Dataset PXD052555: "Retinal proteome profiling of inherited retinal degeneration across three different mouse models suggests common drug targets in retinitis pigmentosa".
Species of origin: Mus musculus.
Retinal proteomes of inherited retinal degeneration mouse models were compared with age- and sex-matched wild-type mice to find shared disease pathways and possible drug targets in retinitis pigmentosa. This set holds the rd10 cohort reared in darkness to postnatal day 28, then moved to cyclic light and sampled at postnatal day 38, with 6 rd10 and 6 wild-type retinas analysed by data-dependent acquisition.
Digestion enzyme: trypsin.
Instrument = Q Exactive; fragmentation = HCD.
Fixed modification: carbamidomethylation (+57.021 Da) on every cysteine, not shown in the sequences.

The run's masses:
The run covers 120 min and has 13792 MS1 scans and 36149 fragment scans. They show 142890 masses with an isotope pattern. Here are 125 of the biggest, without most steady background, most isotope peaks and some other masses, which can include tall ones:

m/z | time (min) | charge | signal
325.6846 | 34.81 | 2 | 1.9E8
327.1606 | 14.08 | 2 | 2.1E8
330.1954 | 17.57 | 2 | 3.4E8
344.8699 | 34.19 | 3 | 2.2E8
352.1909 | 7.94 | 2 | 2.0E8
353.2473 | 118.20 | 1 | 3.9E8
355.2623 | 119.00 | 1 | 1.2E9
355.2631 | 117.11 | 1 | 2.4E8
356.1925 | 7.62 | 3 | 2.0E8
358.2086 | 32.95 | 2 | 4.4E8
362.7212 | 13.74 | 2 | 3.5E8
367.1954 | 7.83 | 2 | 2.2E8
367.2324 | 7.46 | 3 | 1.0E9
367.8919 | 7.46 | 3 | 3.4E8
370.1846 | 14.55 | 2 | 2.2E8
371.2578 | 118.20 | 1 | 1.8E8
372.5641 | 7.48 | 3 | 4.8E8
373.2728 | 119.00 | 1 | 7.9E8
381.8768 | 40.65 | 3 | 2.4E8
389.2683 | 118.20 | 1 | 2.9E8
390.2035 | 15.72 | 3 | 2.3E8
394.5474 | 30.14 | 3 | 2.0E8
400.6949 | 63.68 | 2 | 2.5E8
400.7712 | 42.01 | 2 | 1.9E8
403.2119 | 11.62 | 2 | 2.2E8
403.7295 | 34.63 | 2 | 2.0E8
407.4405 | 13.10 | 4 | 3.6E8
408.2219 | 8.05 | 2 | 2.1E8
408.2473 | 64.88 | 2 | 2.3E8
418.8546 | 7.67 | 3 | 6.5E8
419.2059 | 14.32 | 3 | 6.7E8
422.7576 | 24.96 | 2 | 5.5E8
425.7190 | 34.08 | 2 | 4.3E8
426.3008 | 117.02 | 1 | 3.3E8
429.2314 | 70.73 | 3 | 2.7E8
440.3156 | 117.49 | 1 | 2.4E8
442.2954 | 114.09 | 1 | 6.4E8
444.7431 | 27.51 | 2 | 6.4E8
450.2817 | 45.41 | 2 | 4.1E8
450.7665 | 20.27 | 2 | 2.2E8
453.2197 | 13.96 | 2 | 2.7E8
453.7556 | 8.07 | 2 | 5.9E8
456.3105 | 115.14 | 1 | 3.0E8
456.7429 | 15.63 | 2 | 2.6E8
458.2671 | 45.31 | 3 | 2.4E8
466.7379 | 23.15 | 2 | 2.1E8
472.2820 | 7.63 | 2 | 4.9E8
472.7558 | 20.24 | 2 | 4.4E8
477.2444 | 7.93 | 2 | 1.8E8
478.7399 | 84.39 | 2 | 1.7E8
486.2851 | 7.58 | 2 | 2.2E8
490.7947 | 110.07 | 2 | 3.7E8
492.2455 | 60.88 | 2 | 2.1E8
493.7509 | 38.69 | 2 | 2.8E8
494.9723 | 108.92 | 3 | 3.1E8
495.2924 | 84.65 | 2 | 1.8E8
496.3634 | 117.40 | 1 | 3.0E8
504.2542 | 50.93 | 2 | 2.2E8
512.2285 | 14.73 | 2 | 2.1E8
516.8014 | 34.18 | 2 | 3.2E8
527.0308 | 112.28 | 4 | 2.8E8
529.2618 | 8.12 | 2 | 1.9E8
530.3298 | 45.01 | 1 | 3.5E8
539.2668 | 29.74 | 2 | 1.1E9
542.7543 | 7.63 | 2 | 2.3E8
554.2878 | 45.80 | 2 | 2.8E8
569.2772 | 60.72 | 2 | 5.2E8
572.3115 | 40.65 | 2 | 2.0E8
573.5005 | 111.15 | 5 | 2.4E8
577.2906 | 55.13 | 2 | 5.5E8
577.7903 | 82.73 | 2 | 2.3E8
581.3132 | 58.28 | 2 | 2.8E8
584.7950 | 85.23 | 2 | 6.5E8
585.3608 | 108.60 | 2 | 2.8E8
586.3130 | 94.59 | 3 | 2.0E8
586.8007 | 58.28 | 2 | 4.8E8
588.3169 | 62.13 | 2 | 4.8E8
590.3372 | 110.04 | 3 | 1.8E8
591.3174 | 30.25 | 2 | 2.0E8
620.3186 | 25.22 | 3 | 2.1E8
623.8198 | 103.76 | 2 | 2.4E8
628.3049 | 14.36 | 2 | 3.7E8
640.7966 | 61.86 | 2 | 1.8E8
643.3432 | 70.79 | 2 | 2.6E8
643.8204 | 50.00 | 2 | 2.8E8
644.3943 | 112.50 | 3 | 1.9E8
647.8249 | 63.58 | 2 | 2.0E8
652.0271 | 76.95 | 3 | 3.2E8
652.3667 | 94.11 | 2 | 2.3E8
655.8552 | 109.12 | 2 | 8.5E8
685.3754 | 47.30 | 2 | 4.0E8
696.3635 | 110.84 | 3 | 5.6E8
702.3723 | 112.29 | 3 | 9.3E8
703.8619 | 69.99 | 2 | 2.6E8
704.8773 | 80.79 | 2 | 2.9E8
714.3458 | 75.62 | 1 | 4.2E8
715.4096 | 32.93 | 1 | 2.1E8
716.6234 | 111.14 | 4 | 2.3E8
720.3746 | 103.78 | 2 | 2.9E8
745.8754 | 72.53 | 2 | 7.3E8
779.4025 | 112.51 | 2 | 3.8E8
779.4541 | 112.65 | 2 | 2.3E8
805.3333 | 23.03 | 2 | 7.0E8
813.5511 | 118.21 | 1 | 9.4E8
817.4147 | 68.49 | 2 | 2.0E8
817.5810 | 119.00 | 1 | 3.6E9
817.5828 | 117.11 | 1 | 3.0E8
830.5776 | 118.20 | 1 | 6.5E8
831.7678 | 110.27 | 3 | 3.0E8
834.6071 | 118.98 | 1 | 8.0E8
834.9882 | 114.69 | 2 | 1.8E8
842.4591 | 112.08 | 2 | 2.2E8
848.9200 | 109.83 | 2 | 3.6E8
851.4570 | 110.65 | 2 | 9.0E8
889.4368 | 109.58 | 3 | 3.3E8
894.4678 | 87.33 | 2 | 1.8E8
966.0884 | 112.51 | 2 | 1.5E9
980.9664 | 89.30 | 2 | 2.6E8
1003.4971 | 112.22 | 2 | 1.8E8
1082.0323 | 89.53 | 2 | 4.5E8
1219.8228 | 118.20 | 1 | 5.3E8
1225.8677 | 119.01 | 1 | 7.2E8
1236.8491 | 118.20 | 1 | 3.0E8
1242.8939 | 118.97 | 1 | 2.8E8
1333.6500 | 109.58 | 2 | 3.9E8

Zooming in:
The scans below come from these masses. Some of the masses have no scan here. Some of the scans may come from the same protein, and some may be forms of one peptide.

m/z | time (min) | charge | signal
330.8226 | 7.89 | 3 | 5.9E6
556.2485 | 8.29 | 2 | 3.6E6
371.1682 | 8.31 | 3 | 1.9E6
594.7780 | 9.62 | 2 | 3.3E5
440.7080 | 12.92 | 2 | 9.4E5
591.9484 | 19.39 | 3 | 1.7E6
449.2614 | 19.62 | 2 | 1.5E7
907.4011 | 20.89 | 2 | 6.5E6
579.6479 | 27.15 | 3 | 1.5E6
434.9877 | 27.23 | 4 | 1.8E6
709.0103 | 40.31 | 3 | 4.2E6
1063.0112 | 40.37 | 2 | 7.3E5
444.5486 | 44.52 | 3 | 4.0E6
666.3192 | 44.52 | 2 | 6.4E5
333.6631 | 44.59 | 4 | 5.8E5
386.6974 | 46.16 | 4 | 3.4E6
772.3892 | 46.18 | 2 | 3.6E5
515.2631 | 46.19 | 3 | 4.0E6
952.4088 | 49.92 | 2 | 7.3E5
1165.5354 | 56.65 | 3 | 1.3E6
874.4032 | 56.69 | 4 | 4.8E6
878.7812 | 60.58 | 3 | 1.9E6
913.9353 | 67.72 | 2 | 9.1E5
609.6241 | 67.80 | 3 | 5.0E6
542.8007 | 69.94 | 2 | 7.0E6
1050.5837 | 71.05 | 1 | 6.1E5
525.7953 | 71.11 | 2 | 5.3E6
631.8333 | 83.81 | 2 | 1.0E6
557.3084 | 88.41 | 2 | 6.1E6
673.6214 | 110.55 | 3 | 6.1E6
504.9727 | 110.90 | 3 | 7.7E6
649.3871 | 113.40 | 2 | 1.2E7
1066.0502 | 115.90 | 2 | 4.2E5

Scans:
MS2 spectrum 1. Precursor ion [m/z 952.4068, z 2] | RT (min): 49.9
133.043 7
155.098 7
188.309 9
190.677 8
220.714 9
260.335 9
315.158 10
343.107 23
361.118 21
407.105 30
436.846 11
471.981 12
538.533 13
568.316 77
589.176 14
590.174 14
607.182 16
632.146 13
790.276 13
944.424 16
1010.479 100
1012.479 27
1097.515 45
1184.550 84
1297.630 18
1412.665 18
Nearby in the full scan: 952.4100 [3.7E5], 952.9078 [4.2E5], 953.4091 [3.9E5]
Assignments:
  133.043 imm C(cam)
  343.107 b(3)-H2O
  361.118 b(3)
  407.105 internal-CMD
  568.316 y(5)
  589.176 b(5)-H2O
  607.182 b(5)
  1010.479 y(9)
  1097.515 y(10)
  1184.550 y(11)
  1297.630 y(12)
  1412.665 y(13)
Sequence: EACMDISSPGCQPPAQR - highly likely, 90%

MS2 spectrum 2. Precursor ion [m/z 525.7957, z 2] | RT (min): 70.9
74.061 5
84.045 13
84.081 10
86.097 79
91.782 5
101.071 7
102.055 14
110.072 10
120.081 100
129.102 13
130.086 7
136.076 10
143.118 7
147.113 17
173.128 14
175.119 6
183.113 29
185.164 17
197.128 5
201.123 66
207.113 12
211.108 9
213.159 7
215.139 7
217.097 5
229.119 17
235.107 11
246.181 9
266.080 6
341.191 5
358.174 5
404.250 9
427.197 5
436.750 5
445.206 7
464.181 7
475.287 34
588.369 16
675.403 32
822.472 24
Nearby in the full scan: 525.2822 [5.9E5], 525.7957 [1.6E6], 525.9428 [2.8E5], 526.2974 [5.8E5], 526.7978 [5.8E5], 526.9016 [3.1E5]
Assignments:
  74.061 imm T
  84.045 imm E-H2O
  84.081 imm K-NH3
  86.097 imm L/I
  102.055 a(1)
  120.081 imm F
  129.102 y(1)-H2O
  130.086 y(1)-NH3
  147.113 y(1)
  201.123 a(2)
  207.113 internal-FS-CO
  211.108 b(2)-H2O
  217.097 internal-FS-H2O
  229.119 b(2)
  235.107 internal-FS
  246.181 y(2)
  358.174 b(3)-H2O
  404.250 y(4)
  445.206 b(4)-H2O
  475.287 y(5)
  588.369 y(6)
  675.403 y(7)
  822.472 y(8)
Sequence: EVFSIAGTVK - almost certain, 99%

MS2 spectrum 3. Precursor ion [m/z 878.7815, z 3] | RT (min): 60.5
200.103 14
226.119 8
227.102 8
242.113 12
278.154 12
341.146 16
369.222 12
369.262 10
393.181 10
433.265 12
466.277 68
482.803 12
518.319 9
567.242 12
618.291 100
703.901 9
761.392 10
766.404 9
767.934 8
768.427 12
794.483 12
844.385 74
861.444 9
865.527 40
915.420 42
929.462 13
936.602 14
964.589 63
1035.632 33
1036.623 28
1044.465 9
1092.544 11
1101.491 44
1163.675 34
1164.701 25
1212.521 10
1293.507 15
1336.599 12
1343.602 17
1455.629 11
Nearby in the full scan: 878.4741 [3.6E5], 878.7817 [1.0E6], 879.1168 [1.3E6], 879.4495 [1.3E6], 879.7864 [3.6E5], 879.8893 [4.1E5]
Assignments:
  200.103 internal-AQ
  226.119 internal-PQ
  227.102 internal-PE
  278.154 y(2)
  341.146 internal-PQD
  369.262 b(3)
  393.181 y(3)
  433.265 b(8)++
  482.803 b(9)++
  518.319 b(10)++
  567.242 internal-PEPQD
  618.291 y(5)
  794.483 b(7)
  844.385 y(7)
  865.527 b(8)
  915.420 y(8)
  936.602 a(9)
  964.589 b(9)
  1035.632 b(10)
  1044.465 y(9)
  1101.491 y(10)
  1163.675 b(11)
  1212.521 y(11)-NH3
  1343.602 y(12)
Sequence: VLRPQVTAVAQQNQGEAPEPQDMK - almost certain, 99%

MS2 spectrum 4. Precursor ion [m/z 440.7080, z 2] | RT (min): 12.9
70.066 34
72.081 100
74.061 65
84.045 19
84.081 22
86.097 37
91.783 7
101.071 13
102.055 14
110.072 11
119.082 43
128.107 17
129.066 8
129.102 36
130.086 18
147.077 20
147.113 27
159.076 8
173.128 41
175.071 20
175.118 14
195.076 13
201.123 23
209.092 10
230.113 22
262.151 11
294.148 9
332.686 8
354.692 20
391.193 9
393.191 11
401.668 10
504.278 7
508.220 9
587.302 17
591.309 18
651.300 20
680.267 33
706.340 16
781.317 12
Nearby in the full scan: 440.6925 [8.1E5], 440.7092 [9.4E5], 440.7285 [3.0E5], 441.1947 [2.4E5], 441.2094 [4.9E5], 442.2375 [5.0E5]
Assignments:
  74.061 a(1)
  84.045 imm E-H2O
  84.081 imm K-NH3
  86.097 imm L/I
  101.071 imm Q
  102.055 imm E
  129.102 y(1)-H2O
  130.086 y(1)-NH3
  147.113 y(1)
  230.113 b(2)
  294.148 y(2)
  587.302 y(5)-CH4SO
  651.300 y(5)
Sequence: TQDELM[Oxidation]K - almost certain, 98%
Looks chimeric with: VTGDDSMR [z=2] - y(1) 175.118, b(2) 201.123, y(3) 393.191, y(4) 508.220, y(6) 680.267, y(7) 781.317

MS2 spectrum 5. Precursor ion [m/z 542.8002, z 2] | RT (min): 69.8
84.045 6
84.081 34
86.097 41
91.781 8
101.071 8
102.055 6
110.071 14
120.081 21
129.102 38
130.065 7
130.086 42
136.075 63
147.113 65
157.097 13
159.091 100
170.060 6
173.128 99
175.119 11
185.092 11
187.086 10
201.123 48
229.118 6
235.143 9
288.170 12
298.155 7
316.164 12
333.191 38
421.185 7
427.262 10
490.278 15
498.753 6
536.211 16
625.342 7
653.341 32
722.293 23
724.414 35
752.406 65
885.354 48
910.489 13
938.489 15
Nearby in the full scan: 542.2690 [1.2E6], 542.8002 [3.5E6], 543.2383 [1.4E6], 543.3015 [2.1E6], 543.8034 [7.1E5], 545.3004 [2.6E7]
Assignments:
  84.081 imm K-NH3
  120.081 imm F
  129.102 y(1)-H2O
  130.086 y(1)-NH3
  136.075 imm Y
  147.113 y(1)
  159.091 imm W
  316.164 y(2)-NH3
  333.191 y(2)
  490.278 b(4)
  625.342 a(5)
  653.341 b(5)
  724.414 a(6)
  752.406 b(6)
  910.489 y(7)-H2O
  938.489 b(7)
Sequence: RSFVYVWK - almost certain, 99%

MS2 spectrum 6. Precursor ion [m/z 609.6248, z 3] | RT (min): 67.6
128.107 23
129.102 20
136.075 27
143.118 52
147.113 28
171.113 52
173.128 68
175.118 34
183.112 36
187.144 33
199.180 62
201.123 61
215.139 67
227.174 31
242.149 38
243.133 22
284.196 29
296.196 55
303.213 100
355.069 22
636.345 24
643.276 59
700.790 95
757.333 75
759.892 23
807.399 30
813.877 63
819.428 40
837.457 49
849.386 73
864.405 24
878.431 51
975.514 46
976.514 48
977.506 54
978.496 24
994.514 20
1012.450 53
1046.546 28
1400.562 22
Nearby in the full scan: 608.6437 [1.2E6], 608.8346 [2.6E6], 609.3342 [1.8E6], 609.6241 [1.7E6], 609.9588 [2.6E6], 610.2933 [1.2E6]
Assignments:
  136.075 imm Y
  173.128 a(2)
  175.118 y(1)
  183.112 b(2)-H2O
  187.144 internal-TL-CO
  199.180 internal-LL-CO
  201.123 b(2)
  215.139 internal-TL
  227.174 internal-LL
  296.196 b(3)-H2O
  303.213 y(2)
  643.276 y(11)++
  700.790 y(12)++
  757.333 y(13)++
  813.877 y(14)++
  849.386 y(7)
  864.405 y(15)++
  1012.450 y(8)
  1400.562 y(12)
Sequence: VTLLDGSEYGCDVDKR - almost certain, 99%

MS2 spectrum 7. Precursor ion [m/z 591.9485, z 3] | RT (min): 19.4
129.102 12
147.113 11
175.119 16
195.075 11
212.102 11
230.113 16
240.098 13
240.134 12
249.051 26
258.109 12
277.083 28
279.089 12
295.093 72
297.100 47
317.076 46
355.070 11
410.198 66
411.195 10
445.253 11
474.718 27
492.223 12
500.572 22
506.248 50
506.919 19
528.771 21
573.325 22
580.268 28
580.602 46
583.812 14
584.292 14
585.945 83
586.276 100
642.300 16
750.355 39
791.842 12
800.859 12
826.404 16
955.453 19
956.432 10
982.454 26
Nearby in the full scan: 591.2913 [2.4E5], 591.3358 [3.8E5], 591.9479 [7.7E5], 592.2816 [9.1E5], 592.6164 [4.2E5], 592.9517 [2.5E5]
Assignments:
  175.119 y(1)
  230.113 a(2)
  240.098 b(2)-H2O
  258.109 b(2)
  410.198 y(7)++
  474.718 y(8)++
  506.248 y(13)+++
  585.945 precursor-H2O+++
  586.276 precursor-NH3+++
  642.300 b(11)++
  750.355 y(13)-NH3++
  791.842 b(14)-NH3++
  826.404 b(7)
  955.453 b(8)
Sequence: QEPVRSEEGRDMANR - highly likely, 90%

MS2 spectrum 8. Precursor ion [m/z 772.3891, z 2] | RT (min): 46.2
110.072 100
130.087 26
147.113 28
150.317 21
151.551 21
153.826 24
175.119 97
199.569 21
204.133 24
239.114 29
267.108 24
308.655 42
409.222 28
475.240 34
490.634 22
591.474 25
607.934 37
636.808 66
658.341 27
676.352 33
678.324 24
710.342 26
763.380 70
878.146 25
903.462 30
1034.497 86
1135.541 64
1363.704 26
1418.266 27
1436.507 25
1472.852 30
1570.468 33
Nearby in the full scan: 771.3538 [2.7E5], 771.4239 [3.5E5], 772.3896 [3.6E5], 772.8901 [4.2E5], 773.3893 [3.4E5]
Assignments:
  110.072 imm H
  175.119 y(1)
  239.114 internal-TH
  409.222 b(4)
  475.240 y(3)
  636.808 y(10)++
  658.341 y(5)-NH3
  678.324 y(11)-H2O++
  763.380 precursor-H2O++
  903.462 y(7)
  1034.497 y(8)
  1135.541 y(9)
Sequence: LGTHTMEVTVYHR - almost certain, 99%

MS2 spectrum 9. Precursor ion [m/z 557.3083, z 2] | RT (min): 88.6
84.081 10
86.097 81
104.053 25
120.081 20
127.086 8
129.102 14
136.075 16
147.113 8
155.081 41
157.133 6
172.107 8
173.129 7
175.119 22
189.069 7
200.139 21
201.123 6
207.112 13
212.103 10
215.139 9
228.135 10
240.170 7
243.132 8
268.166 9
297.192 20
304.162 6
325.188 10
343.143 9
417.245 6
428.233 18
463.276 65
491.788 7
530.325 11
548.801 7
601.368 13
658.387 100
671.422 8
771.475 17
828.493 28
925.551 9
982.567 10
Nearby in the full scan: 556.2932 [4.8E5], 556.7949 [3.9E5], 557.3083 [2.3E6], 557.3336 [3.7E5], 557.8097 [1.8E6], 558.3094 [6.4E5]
Assignments:
  86.097 imm L/I
  104.053 imm M
  127.086 internal-GP-CO
  155.081 internal-GP
  175.119 y(1)
  189.069 b(2)
  212.103 internal-GPG
  215.139 internal-LE-CO
  228.135 internal-GIG
  243.132 internal-LE
  268.166 internal-PGI
  304.162 y(2)
  325.188 internal-GPGI
  343.143 b(4)
  417.245 y(3)
  463.276 y(9)++
  491.788 y(10)++
  530.325 y(4)
  601.368 y(5)
  658.387 y(6)
  771.475 y(7)
  828.493 y(8)
  925.551 y(9)
  982.567 y(10)
Sequence: MGPGIGAILER - almost certain, 99%

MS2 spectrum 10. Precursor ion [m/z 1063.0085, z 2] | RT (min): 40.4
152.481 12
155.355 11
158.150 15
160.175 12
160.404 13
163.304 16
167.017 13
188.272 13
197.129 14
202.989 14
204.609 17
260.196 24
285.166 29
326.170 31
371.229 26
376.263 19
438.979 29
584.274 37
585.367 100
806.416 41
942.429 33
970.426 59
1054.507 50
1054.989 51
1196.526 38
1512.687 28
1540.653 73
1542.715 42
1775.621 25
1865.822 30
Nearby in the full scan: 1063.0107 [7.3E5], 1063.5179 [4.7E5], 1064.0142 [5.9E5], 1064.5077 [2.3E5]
Assignments:
  197.129 internal-PV
  260.196 y(2)
  285.166 b(3)
  326.170 internal-EPV
  371.229 y(3)-H2O
  584.274 b(6)
  585.367 y(5)
  942.429 a(10)
  970.426 b(10)
  1054.507 precursor-NH3++
  1196.526 b(12)
  1540.653 b(16)
  1865.822 b(19)
Sequence: GARPSDSNGQPEGTGEPVELK - highly likely, 90%

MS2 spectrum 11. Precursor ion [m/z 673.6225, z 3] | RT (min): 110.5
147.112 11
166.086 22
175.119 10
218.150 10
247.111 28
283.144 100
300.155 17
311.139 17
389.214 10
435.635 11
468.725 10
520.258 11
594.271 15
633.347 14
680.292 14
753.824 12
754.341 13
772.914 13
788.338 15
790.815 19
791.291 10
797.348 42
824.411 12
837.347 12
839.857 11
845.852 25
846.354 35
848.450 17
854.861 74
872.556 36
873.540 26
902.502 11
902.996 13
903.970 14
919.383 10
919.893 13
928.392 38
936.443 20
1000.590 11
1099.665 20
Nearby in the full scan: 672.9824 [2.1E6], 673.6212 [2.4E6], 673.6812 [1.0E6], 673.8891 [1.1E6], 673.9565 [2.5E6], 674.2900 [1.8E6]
Assignments:
  147.112 y(1)
  218.150 y(2)
  283.144 a(2)
  311.139 b(2)
  389.214 y(4)
  520.258 y(5)
  633.347 y(6)
  680.292 y(14)++
  753.824 y(15)++
  788.338 y(16)-H2O++
  797.348 y(16)++
  845.852 y(17)-H2O++
  846.354 y(17)-NH3++
  854.861 y(17)++
  919.383 y(18)-H2O++
  919.893 y(18)-NH3++
  928.392 y(18)++
Sequence: YFDSFGDLSSASAIMGNAK, carrying a potassium ion in place of a proton (+37.956 Da) at an undetermined site - highly likely, 90%

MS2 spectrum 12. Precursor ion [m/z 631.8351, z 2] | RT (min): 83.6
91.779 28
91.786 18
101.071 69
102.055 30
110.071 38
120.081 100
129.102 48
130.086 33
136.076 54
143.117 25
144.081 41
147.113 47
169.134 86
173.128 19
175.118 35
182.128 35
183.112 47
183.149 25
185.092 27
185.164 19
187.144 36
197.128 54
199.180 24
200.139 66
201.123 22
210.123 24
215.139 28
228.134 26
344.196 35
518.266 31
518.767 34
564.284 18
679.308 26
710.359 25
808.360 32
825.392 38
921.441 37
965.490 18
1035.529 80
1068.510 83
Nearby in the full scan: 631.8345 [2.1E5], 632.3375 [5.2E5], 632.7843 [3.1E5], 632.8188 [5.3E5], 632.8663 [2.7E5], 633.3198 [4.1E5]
Assignments:
  101.071 a(1)
  136.076 imm Y
  175.118 y(1)
  200.139 a(2)
  210.123 b(2)-H2O
  228.134 b(2)
  518.266 y(8)++
  518.767 y(8)++ isotope
  710.359 y(5)
  808.360 y(6)-NH3
  825.392 y(6)
  921.441 y(7)-NH3
  1035.529 y(8)
Sequence: QVPLDCVLYR - highly likely, 90%

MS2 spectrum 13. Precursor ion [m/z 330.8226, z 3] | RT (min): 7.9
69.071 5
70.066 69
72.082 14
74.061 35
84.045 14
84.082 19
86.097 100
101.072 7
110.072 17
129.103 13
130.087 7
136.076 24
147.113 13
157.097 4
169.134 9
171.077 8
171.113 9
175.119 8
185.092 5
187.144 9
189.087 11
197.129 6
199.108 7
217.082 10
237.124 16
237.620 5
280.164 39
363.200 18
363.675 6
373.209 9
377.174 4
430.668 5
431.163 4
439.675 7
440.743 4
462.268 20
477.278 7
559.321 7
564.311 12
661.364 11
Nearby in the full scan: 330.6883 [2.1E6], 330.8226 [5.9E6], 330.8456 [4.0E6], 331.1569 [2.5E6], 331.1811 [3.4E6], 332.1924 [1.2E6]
Assignments:
  70.066 imm P
  74.061 y(1)++
  84.045 imm E-H2O
  84.082 imm K-NH3
  110.072 imm H
  129.103 y(1)-H2O
  130.087 y(1)-NH3
  136.076 imm Y
  147.113 y(1)
  237.124 a(2)
  363.675 y(6)++
  373.209 y(3)
Sequence: TYSEHPEK - highly likely, 90%

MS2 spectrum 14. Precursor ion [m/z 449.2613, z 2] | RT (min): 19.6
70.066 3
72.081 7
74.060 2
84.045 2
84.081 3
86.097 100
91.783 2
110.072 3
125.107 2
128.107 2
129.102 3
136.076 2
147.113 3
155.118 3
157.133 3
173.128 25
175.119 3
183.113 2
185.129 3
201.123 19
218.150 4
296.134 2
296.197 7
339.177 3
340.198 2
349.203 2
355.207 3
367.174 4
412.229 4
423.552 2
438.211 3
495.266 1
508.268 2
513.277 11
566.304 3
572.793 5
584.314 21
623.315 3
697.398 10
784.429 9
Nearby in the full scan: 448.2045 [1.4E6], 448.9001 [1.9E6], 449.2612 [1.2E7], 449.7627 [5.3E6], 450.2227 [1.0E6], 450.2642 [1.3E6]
Assignments:
  74.060 imm T
  84.081 imm K-NH3
  86.097 imm L/I
  110.072 imm H
  129.102 y(1)-H2O
  147.113 y(1)
  157.133 internal-IA-CO
  173.128 a(2)
  183.113 b(2)-H2O
  185.129 internal-IA
  201.123 b(2)
  218.150 y(2)
  296.134 internal-TGH
  296.197 b(3)-H2O
  340.198 y(7)-H2O++
  349.203 y(7)++
  355.207 y(3)
  367.174 internal-ATGH
  412.229 y(4)
  495.266 y(5)-H2O
  513.277 y(5)
  566.304 y(6)-H2O
  584.314 y(6)
  697.398 y(7)
  784.429 y(8)
Sequence: LSIATGHAK - almost certain, 99%

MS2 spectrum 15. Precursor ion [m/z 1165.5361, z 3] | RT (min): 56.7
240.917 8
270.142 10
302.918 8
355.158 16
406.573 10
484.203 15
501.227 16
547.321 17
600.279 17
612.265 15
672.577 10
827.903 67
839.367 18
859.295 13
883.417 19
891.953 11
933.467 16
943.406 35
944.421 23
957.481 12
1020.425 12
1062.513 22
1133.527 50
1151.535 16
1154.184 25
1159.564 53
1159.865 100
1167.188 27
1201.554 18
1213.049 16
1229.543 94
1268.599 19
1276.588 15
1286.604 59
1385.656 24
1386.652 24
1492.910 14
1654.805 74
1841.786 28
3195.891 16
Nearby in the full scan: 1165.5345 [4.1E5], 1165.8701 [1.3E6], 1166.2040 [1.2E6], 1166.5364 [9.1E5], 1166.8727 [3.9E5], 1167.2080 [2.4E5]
Assignments:
  484.203 internal-PEQE
  547.321 y(5)
  600.279 b(5)
  612.265 internal-PEQEQ
  827.903 y(15)++
  883.417 y(16)-NH3++
  933.467 y(8)
  943.406 b(8)
  1062.513 y(9)
  1133.527 y(20)++
  1159.865 precursor-NH3+++
  1201.554 a(11)
  1229.543 b(11)
  1268.599 y(11)-H2O
  1276.588 y(23)++
  1286.604 y(11)
  1385.656 y(12)
  1386.652 y(12) isotope
  1654.805 y(15)
Sequence: EQRGEEVDQSAPEQEQPATVSHEEEQASTIR - highly likely, 90%

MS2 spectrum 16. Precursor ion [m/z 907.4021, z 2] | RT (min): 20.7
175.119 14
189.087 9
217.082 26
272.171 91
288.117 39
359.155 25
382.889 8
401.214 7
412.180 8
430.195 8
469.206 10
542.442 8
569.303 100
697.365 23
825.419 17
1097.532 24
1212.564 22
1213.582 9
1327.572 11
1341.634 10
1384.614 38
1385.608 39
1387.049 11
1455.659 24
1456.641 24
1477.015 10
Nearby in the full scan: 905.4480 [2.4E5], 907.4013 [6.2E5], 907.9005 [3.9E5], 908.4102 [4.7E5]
Assignments:
  175.119 y(1)
  189.087 a(2)
  217.082 b(2)
  272.171 y(2)
  288.117 b(3)
  359.155 b(4)
  401.214 y(3)
  412.180 b(5)-H2O
  430.195 b(5)
  469.206 b(6)-H2O
  569.303 y(5)
  697.365 y(6)
  825.419 y(7)
  1097.532 y(10)
  1212.564 y(11)
  1327.572 y(12)
  1384.614 y(13)
  1385.608 y(13) isotope
  1455.659 y(14)
Sequence: SEAAAGDDGSQQQPAEPR - almost certain, 99%

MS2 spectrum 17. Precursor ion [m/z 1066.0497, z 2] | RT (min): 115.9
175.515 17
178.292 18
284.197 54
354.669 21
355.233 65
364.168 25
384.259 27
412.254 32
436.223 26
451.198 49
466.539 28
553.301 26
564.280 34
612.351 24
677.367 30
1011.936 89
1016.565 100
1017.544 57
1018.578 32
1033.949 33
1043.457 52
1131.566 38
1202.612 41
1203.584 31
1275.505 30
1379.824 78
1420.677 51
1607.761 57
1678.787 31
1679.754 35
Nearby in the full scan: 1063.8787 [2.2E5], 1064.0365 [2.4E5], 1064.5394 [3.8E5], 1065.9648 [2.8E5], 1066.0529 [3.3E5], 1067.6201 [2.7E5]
Assignments:
  284.197 b(3)
  355.233 b(4)
  364.168 y(3)
  451.198 y(4)
  564.280 y(5)
  677.367 y(6)
  1131.566 y(10)
  1202.612 y(11)
  1420.677 y(13)
Sequence: GILAVAWSMADPELLLSCGK - highly likely, 90%

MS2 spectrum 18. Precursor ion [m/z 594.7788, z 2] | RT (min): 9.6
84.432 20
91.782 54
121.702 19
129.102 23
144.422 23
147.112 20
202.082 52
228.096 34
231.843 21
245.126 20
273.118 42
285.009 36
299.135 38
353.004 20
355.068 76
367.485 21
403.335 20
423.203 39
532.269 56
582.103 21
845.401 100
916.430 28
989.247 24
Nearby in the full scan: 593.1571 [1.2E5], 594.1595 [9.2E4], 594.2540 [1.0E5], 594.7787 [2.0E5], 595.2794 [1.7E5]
Assignments:
  129.102 y(1)-H2O
  147.112 y(1)
  202.082 b(3)
  245.126 a(4)
  273.118 b(4)
  423.203 y(9)++
  532.269 y(6)
  845.401 y(9)
  916.430 y(10)
Sequence: SGGAAPSEPGSSGK - highly likely, 90%

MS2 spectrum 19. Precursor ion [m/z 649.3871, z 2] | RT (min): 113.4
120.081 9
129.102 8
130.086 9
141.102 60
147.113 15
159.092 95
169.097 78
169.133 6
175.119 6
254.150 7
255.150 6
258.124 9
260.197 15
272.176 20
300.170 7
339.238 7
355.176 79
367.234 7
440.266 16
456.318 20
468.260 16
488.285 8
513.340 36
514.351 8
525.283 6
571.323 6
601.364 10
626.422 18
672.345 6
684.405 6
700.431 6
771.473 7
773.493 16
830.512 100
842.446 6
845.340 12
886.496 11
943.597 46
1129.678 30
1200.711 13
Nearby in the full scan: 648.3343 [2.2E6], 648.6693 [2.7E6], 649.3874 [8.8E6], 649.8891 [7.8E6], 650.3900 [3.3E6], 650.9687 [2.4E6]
Assignments:
  120.081 imm F
  129.102 y(1)-H2O
  130.086 y(1)-NH3
  141.102 a(2)
  147.113 y(1)
  159.092 imm W
  169.097 b(2)
  254.150 internal-GPV
  258.124 internal-AW
  260.197 y(2)
  272.176 internal-WL-CO
  300.170 internal-WL
  355.176 b(3)
  367.234 internal-LGPV
  440.266 a(4)
  456.318 y(4)
  468.260 b(4)
  513.340 y(5)
  525.283 b(5)
  626.422 y(6)
  672.345 b(6)
  773.493 y(7)
  830.512 y(8)
  943.597 y(9)
  1129.678 y(10)
  1200.711 y(11)
Sequence: PAWLGFLGPVIK - almost certain, 99%

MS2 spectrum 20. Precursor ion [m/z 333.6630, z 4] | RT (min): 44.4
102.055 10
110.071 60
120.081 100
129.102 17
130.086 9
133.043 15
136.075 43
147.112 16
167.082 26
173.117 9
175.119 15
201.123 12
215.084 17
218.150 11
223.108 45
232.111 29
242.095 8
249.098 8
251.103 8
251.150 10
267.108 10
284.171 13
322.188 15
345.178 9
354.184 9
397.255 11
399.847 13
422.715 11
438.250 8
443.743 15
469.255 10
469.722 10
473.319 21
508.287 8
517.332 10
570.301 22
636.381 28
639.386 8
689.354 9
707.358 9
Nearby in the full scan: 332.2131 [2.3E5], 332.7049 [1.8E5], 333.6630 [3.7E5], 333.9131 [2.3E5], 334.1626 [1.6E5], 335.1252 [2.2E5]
Assignments:
  102.055 imm E
  110.071 imm H
  120.081 imm F
  133.043 imm C(cam)
  175.119 y(1)
  232.111 a(2)
  242.095 b(2)-H2O
  249.098 internal-EH-H2O
  267.108 internal-EH
  322.188 y(2)
  345.178 y(5)-H2O++
  354.184 y(5)++
  422.715 y(6)++
  469.255 y(3)
  570.301 y(4)
  689.354 y(5)-H2O
  707.358 y(5)
Sequence: VCVEHHTFFR - almost certain, 99%

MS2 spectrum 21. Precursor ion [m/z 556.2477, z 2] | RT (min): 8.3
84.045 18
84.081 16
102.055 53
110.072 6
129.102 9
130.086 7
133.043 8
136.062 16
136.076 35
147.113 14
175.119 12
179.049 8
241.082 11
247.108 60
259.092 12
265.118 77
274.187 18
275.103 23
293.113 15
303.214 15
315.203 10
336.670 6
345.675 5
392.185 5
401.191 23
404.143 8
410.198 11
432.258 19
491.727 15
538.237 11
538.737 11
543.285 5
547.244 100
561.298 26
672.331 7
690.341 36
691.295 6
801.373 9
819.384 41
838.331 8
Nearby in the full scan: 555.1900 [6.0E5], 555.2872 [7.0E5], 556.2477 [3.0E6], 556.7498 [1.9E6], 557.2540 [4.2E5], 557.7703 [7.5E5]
Assignments:
  84.045 imm E-H2O
  84.081 imm K-NH3
  102.055 a(1)
  129.102 y(1)-H2O
  130.086 y(1)-NH3
  136.076 imm Y
  147.113 y(1)
  241.082 internal-EE-H2O
  259.092 internal-EE
  265.118 a(2)
  275.103 b(2)-H2O
  293.113 b(2)
  303.214 y(2)
  336.670 y(5)-H2O++
  345.675 y(5)++
  401.191 y(6)-H2O++
  404.143 b(3)-H2O
  410.198 y(6)++
  432.258 y(3)
  491.727 y(7)++
  543.285 y(4)-H2O
  547.244 precursor-H2O++
  561.298 y(4)
  672.331 y(5)-H2O
  690.341 y(5)
  801.373 y(6)-H2O
  819.384 y(6)
Sequence: EYEEEERK - almost certain, 99%

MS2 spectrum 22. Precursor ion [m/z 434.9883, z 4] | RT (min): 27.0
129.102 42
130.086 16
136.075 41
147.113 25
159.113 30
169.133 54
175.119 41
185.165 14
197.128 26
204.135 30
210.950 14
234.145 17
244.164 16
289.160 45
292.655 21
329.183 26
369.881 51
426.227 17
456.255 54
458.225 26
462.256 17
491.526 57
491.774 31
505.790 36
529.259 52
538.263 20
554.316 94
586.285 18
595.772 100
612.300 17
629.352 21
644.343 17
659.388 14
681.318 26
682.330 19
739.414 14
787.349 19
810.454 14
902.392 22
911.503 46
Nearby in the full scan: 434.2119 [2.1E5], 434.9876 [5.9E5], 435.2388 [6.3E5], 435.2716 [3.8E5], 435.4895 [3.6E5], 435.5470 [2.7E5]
Assignments:
  129.102 y(1)-H2O
  130.086 y(1)-NH3
  147.113 y(1)
  204.135 y(2)
  329.183 b(3)
  369.881 y(10)+++
  456.255 y(8)++
  458.225 b(4)
  505.790 y(9)++
  529.259 b(5)
  554.316 y(10)++
  612.300 b(6)-H2O
  739.414 y(6)
  810.454 y(7)
  911.503 y(8)
Sequence: KAEEATPVTALRHEGK - almost certain, 99%

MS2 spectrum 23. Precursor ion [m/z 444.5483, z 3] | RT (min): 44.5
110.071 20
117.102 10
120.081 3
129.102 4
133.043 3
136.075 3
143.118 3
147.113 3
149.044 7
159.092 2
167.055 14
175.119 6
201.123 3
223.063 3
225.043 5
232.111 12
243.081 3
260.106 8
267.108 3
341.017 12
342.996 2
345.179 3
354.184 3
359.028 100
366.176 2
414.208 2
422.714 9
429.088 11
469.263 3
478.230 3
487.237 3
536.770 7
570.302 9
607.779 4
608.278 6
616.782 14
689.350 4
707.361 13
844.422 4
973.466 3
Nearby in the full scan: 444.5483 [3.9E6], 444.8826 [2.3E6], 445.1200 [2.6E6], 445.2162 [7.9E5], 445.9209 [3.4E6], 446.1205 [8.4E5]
Same neutral mass as scan 20, at another charge and at about the same time. Recurring here: that scan's y(1), y(4), y(5), y(5)++ and y(6)++.
Assignments:
  110.071 imm H
  120.081 imm F
  133.043 imm C(cam)
  175.119 y(1)
  232.111 a(2)
  260.106 b(2)
  267.108 internal-EH
  345.179 y(5)-H2O++
  354.184 y(5)++
  366.176 internal-VEH
  422.714 y(6)++
  478.230 y(7)-H2O++
  487.237 y(7)++
  536.770 y(8)++
  570.302 y(4)
  607.779 y(9)-H2O++
  608.278 y(9)-NH3++
  616.782 y(9)++
  689.350 y(5)-H2O
  707.361 y(5)
  844.422 y(6)
  973.466 y(7)
Sequence: VCVEHHTFFR - almost certain, 99%

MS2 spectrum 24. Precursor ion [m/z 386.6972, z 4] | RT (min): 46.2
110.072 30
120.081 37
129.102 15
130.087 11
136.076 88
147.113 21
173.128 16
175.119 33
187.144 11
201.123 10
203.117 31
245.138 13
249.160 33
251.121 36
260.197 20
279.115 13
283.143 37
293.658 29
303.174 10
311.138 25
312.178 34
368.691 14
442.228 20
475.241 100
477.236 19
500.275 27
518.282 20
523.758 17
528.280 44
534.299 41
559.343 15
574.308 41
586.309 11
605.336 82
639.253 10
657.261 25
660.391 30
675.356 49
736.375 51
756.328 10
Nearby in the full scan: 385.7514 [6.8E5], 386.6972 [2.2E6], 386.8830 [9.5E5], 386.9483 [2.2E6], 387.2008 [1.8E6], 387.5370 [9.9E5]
Assignments:
  110.072 imm H
  136.076 imm Y
  175.119 y(1)
  312.178 y(2)
  475.241 y(3)
  574.308 y(4)
  675.356 y(5)
Sequence: LGTHTMEVTVYHR - highly likely, 90%

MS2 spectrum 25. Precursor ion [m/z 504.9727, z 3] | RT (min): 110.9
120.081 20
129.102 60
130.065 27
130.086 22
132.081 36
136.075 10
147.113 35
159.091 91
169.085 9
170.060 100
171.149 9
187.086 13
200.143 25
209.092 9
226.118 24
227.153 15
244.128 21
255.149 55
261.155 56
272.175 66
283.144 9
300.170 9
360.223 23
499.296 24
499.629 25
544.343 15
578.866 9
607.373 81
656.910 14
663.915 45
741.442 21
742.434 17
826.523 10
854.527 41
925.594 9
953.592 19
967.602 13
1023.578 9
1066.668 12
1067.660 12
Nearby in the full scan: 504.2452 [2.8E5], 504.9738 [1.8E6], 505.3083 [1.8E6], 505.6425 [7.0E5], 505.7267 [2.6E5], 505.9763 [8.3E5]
Assignments:
  120.081 imm F
  129.102 y(1)-H2O
  130.086 y(1)-NH3
  147.113 y(1)
  159.091 imm W
  244.128 y(2)-NH3
  261.155 y(2)
  272.175 a(2)
  300.170 b(2)
  360.223 y(3)
  499.296 precursor-NH3+++
  499.629 precursor-NH3+++ isotope
  544.343 y(5)
  578.866 y(10)++
  607.373 y(11)++
  663.915 y(12)++
  1023.578 b(9)-NH3
Sequence: WLGFRVPLAIVNK - almost certain, 99%

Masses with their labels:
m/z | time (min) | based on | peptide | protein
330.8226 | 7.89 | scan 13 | TYSEHPEK | Cp
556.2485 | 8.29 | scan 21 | EYEEEERK | Cdc37
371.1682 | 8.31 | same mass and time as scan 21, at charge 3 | EYEEEERK | Cdc37
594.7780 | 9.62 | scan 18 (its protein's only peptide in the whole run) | SGGAAPSEPGSSGK | Syt7 (rests on one peptide)
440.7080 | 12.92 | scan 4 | TQDELM[Oxidation]K | Epb41l3
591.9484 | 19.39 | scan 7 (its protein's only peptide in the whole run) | QEPVRSEEGRDMANR | Rhoc (rests on one peptide)
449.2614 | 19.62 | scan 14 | LSIATGHAK | Pmel
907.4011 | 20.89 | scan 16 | SEAAAGDDGSQQQPAEPR | Myef2
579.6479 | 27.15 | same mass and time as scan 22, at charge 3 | KAEEATPVTALRHEGK | Epb41l3
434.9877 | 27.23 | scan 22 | KAEEATPVTALRHEGK | Epb41l3
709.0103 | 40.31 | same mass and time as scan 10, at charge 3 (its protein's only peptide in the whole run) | GARPSDSNGQPEGTGEPVELK | Mip (rests on one peptide)
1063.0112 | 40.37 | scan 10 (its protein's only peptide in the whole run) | GARPSDSNGQPEGTGEPVELK | Mip (rests on one peptide)
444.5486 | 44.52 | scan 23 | VCVEHHTFFR | Epb41l3 (or a close relative)
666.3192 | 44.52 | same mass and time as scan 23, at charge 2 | VCVEHHTFFR | Epb41l3 (or a close relative)
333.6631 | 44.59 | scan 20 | VCVEHHTFFR | Epb41l3 (or a close relative)
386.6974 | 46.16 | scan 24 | LGTHTMEVTVYHR | Pmel
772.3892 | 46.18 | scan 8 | LGTHTMEVTVYHR | Pmel
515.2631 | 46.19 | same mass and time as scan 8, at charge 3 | LGTHTMEVTVYHR | Pmel
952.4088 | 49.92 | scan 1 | EACMDISSPGCQPPAQR | Pmel
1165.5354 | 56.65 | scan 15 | EQRGEEVDQSAPEQEQPATVSHEEEQASTIR | Epb41l3
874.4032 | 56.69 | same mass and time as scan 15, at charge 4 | EQRGEEVDQSAPEQEQPATVSHEEEQASTIR | Epb41l3
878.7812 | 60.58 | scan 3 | VLRPQVTAVAQQNQGEAPEPQDMK | Dync1h1
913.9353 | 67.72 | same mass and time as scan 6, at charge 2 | VTLLDGSEYGCDVDKR | Epb41l3
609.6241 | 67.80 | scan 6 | VTLLDGSEYGCDVDKR | Epb41l3
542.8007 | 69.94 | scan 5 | RSFVYVWK | Pmel
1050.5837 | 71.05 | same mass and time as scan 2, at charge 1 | EVFSIAGTVK | Myef2
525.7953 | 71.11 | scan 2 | EVFSIAGTVK | Myef2
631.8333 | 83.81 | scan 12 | QVPLDCVLYR | Pmel
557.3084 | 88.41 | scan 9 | MGPGIGAILER | Myef2
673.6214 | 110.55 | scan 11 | YFDSFGDLSSASAIMGNAK with a potassium ion in place of a proton (+37.956 Da) (unlocalised) | Hbb-b1 (or a close relative)
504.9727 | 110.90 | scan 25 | WLGFRVPLAIVNK | Dync1h1
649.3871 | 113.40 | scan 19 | PAWLGFLGPVIK | Cp
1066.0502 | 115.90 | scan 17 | GILAVAWSMADPELLLSCGK | Sec31a

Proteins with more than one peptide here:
- Scans 1, 5, 8, 12, 14 and 24: 5 peptides of Melanocyte protein PMEL (Pmel, Q60696). These scans cover residues 146-153, 169-190, 436-445 and 489-505 of its 626 residues.
- Scans 2, 9 and 16: 3 peptides of Myelin expression factor 2 (Myef2, Q8C854). These scans cover residues 7-24, 242-251 and 478-488 of its 591 residues.
- Scans 3 and 25: 2 peptides of Cytoplasmic dynein 1 heavy chain 1 (Dync1h1, Q9JHU4). These scans cover residues 481-504 and 753-765 of its 4644 residues.
- Scans 4, 6, 15, 20, 22 and 23: 5 peptides of Band 4.1-like protein 3 (Epb41l3, Q9WV92). These scans cover residues 122-137, 387-396, 513-528, 563-569 and 747-777 of its 929 residues. 1 of the peptides could also come from a close relative.
- Scans 13 and 19: 2 peptides of Ceruloplasmin (Cp, Q61147). These scans cover residues 87-98 and 932-939 of its 1061 residues.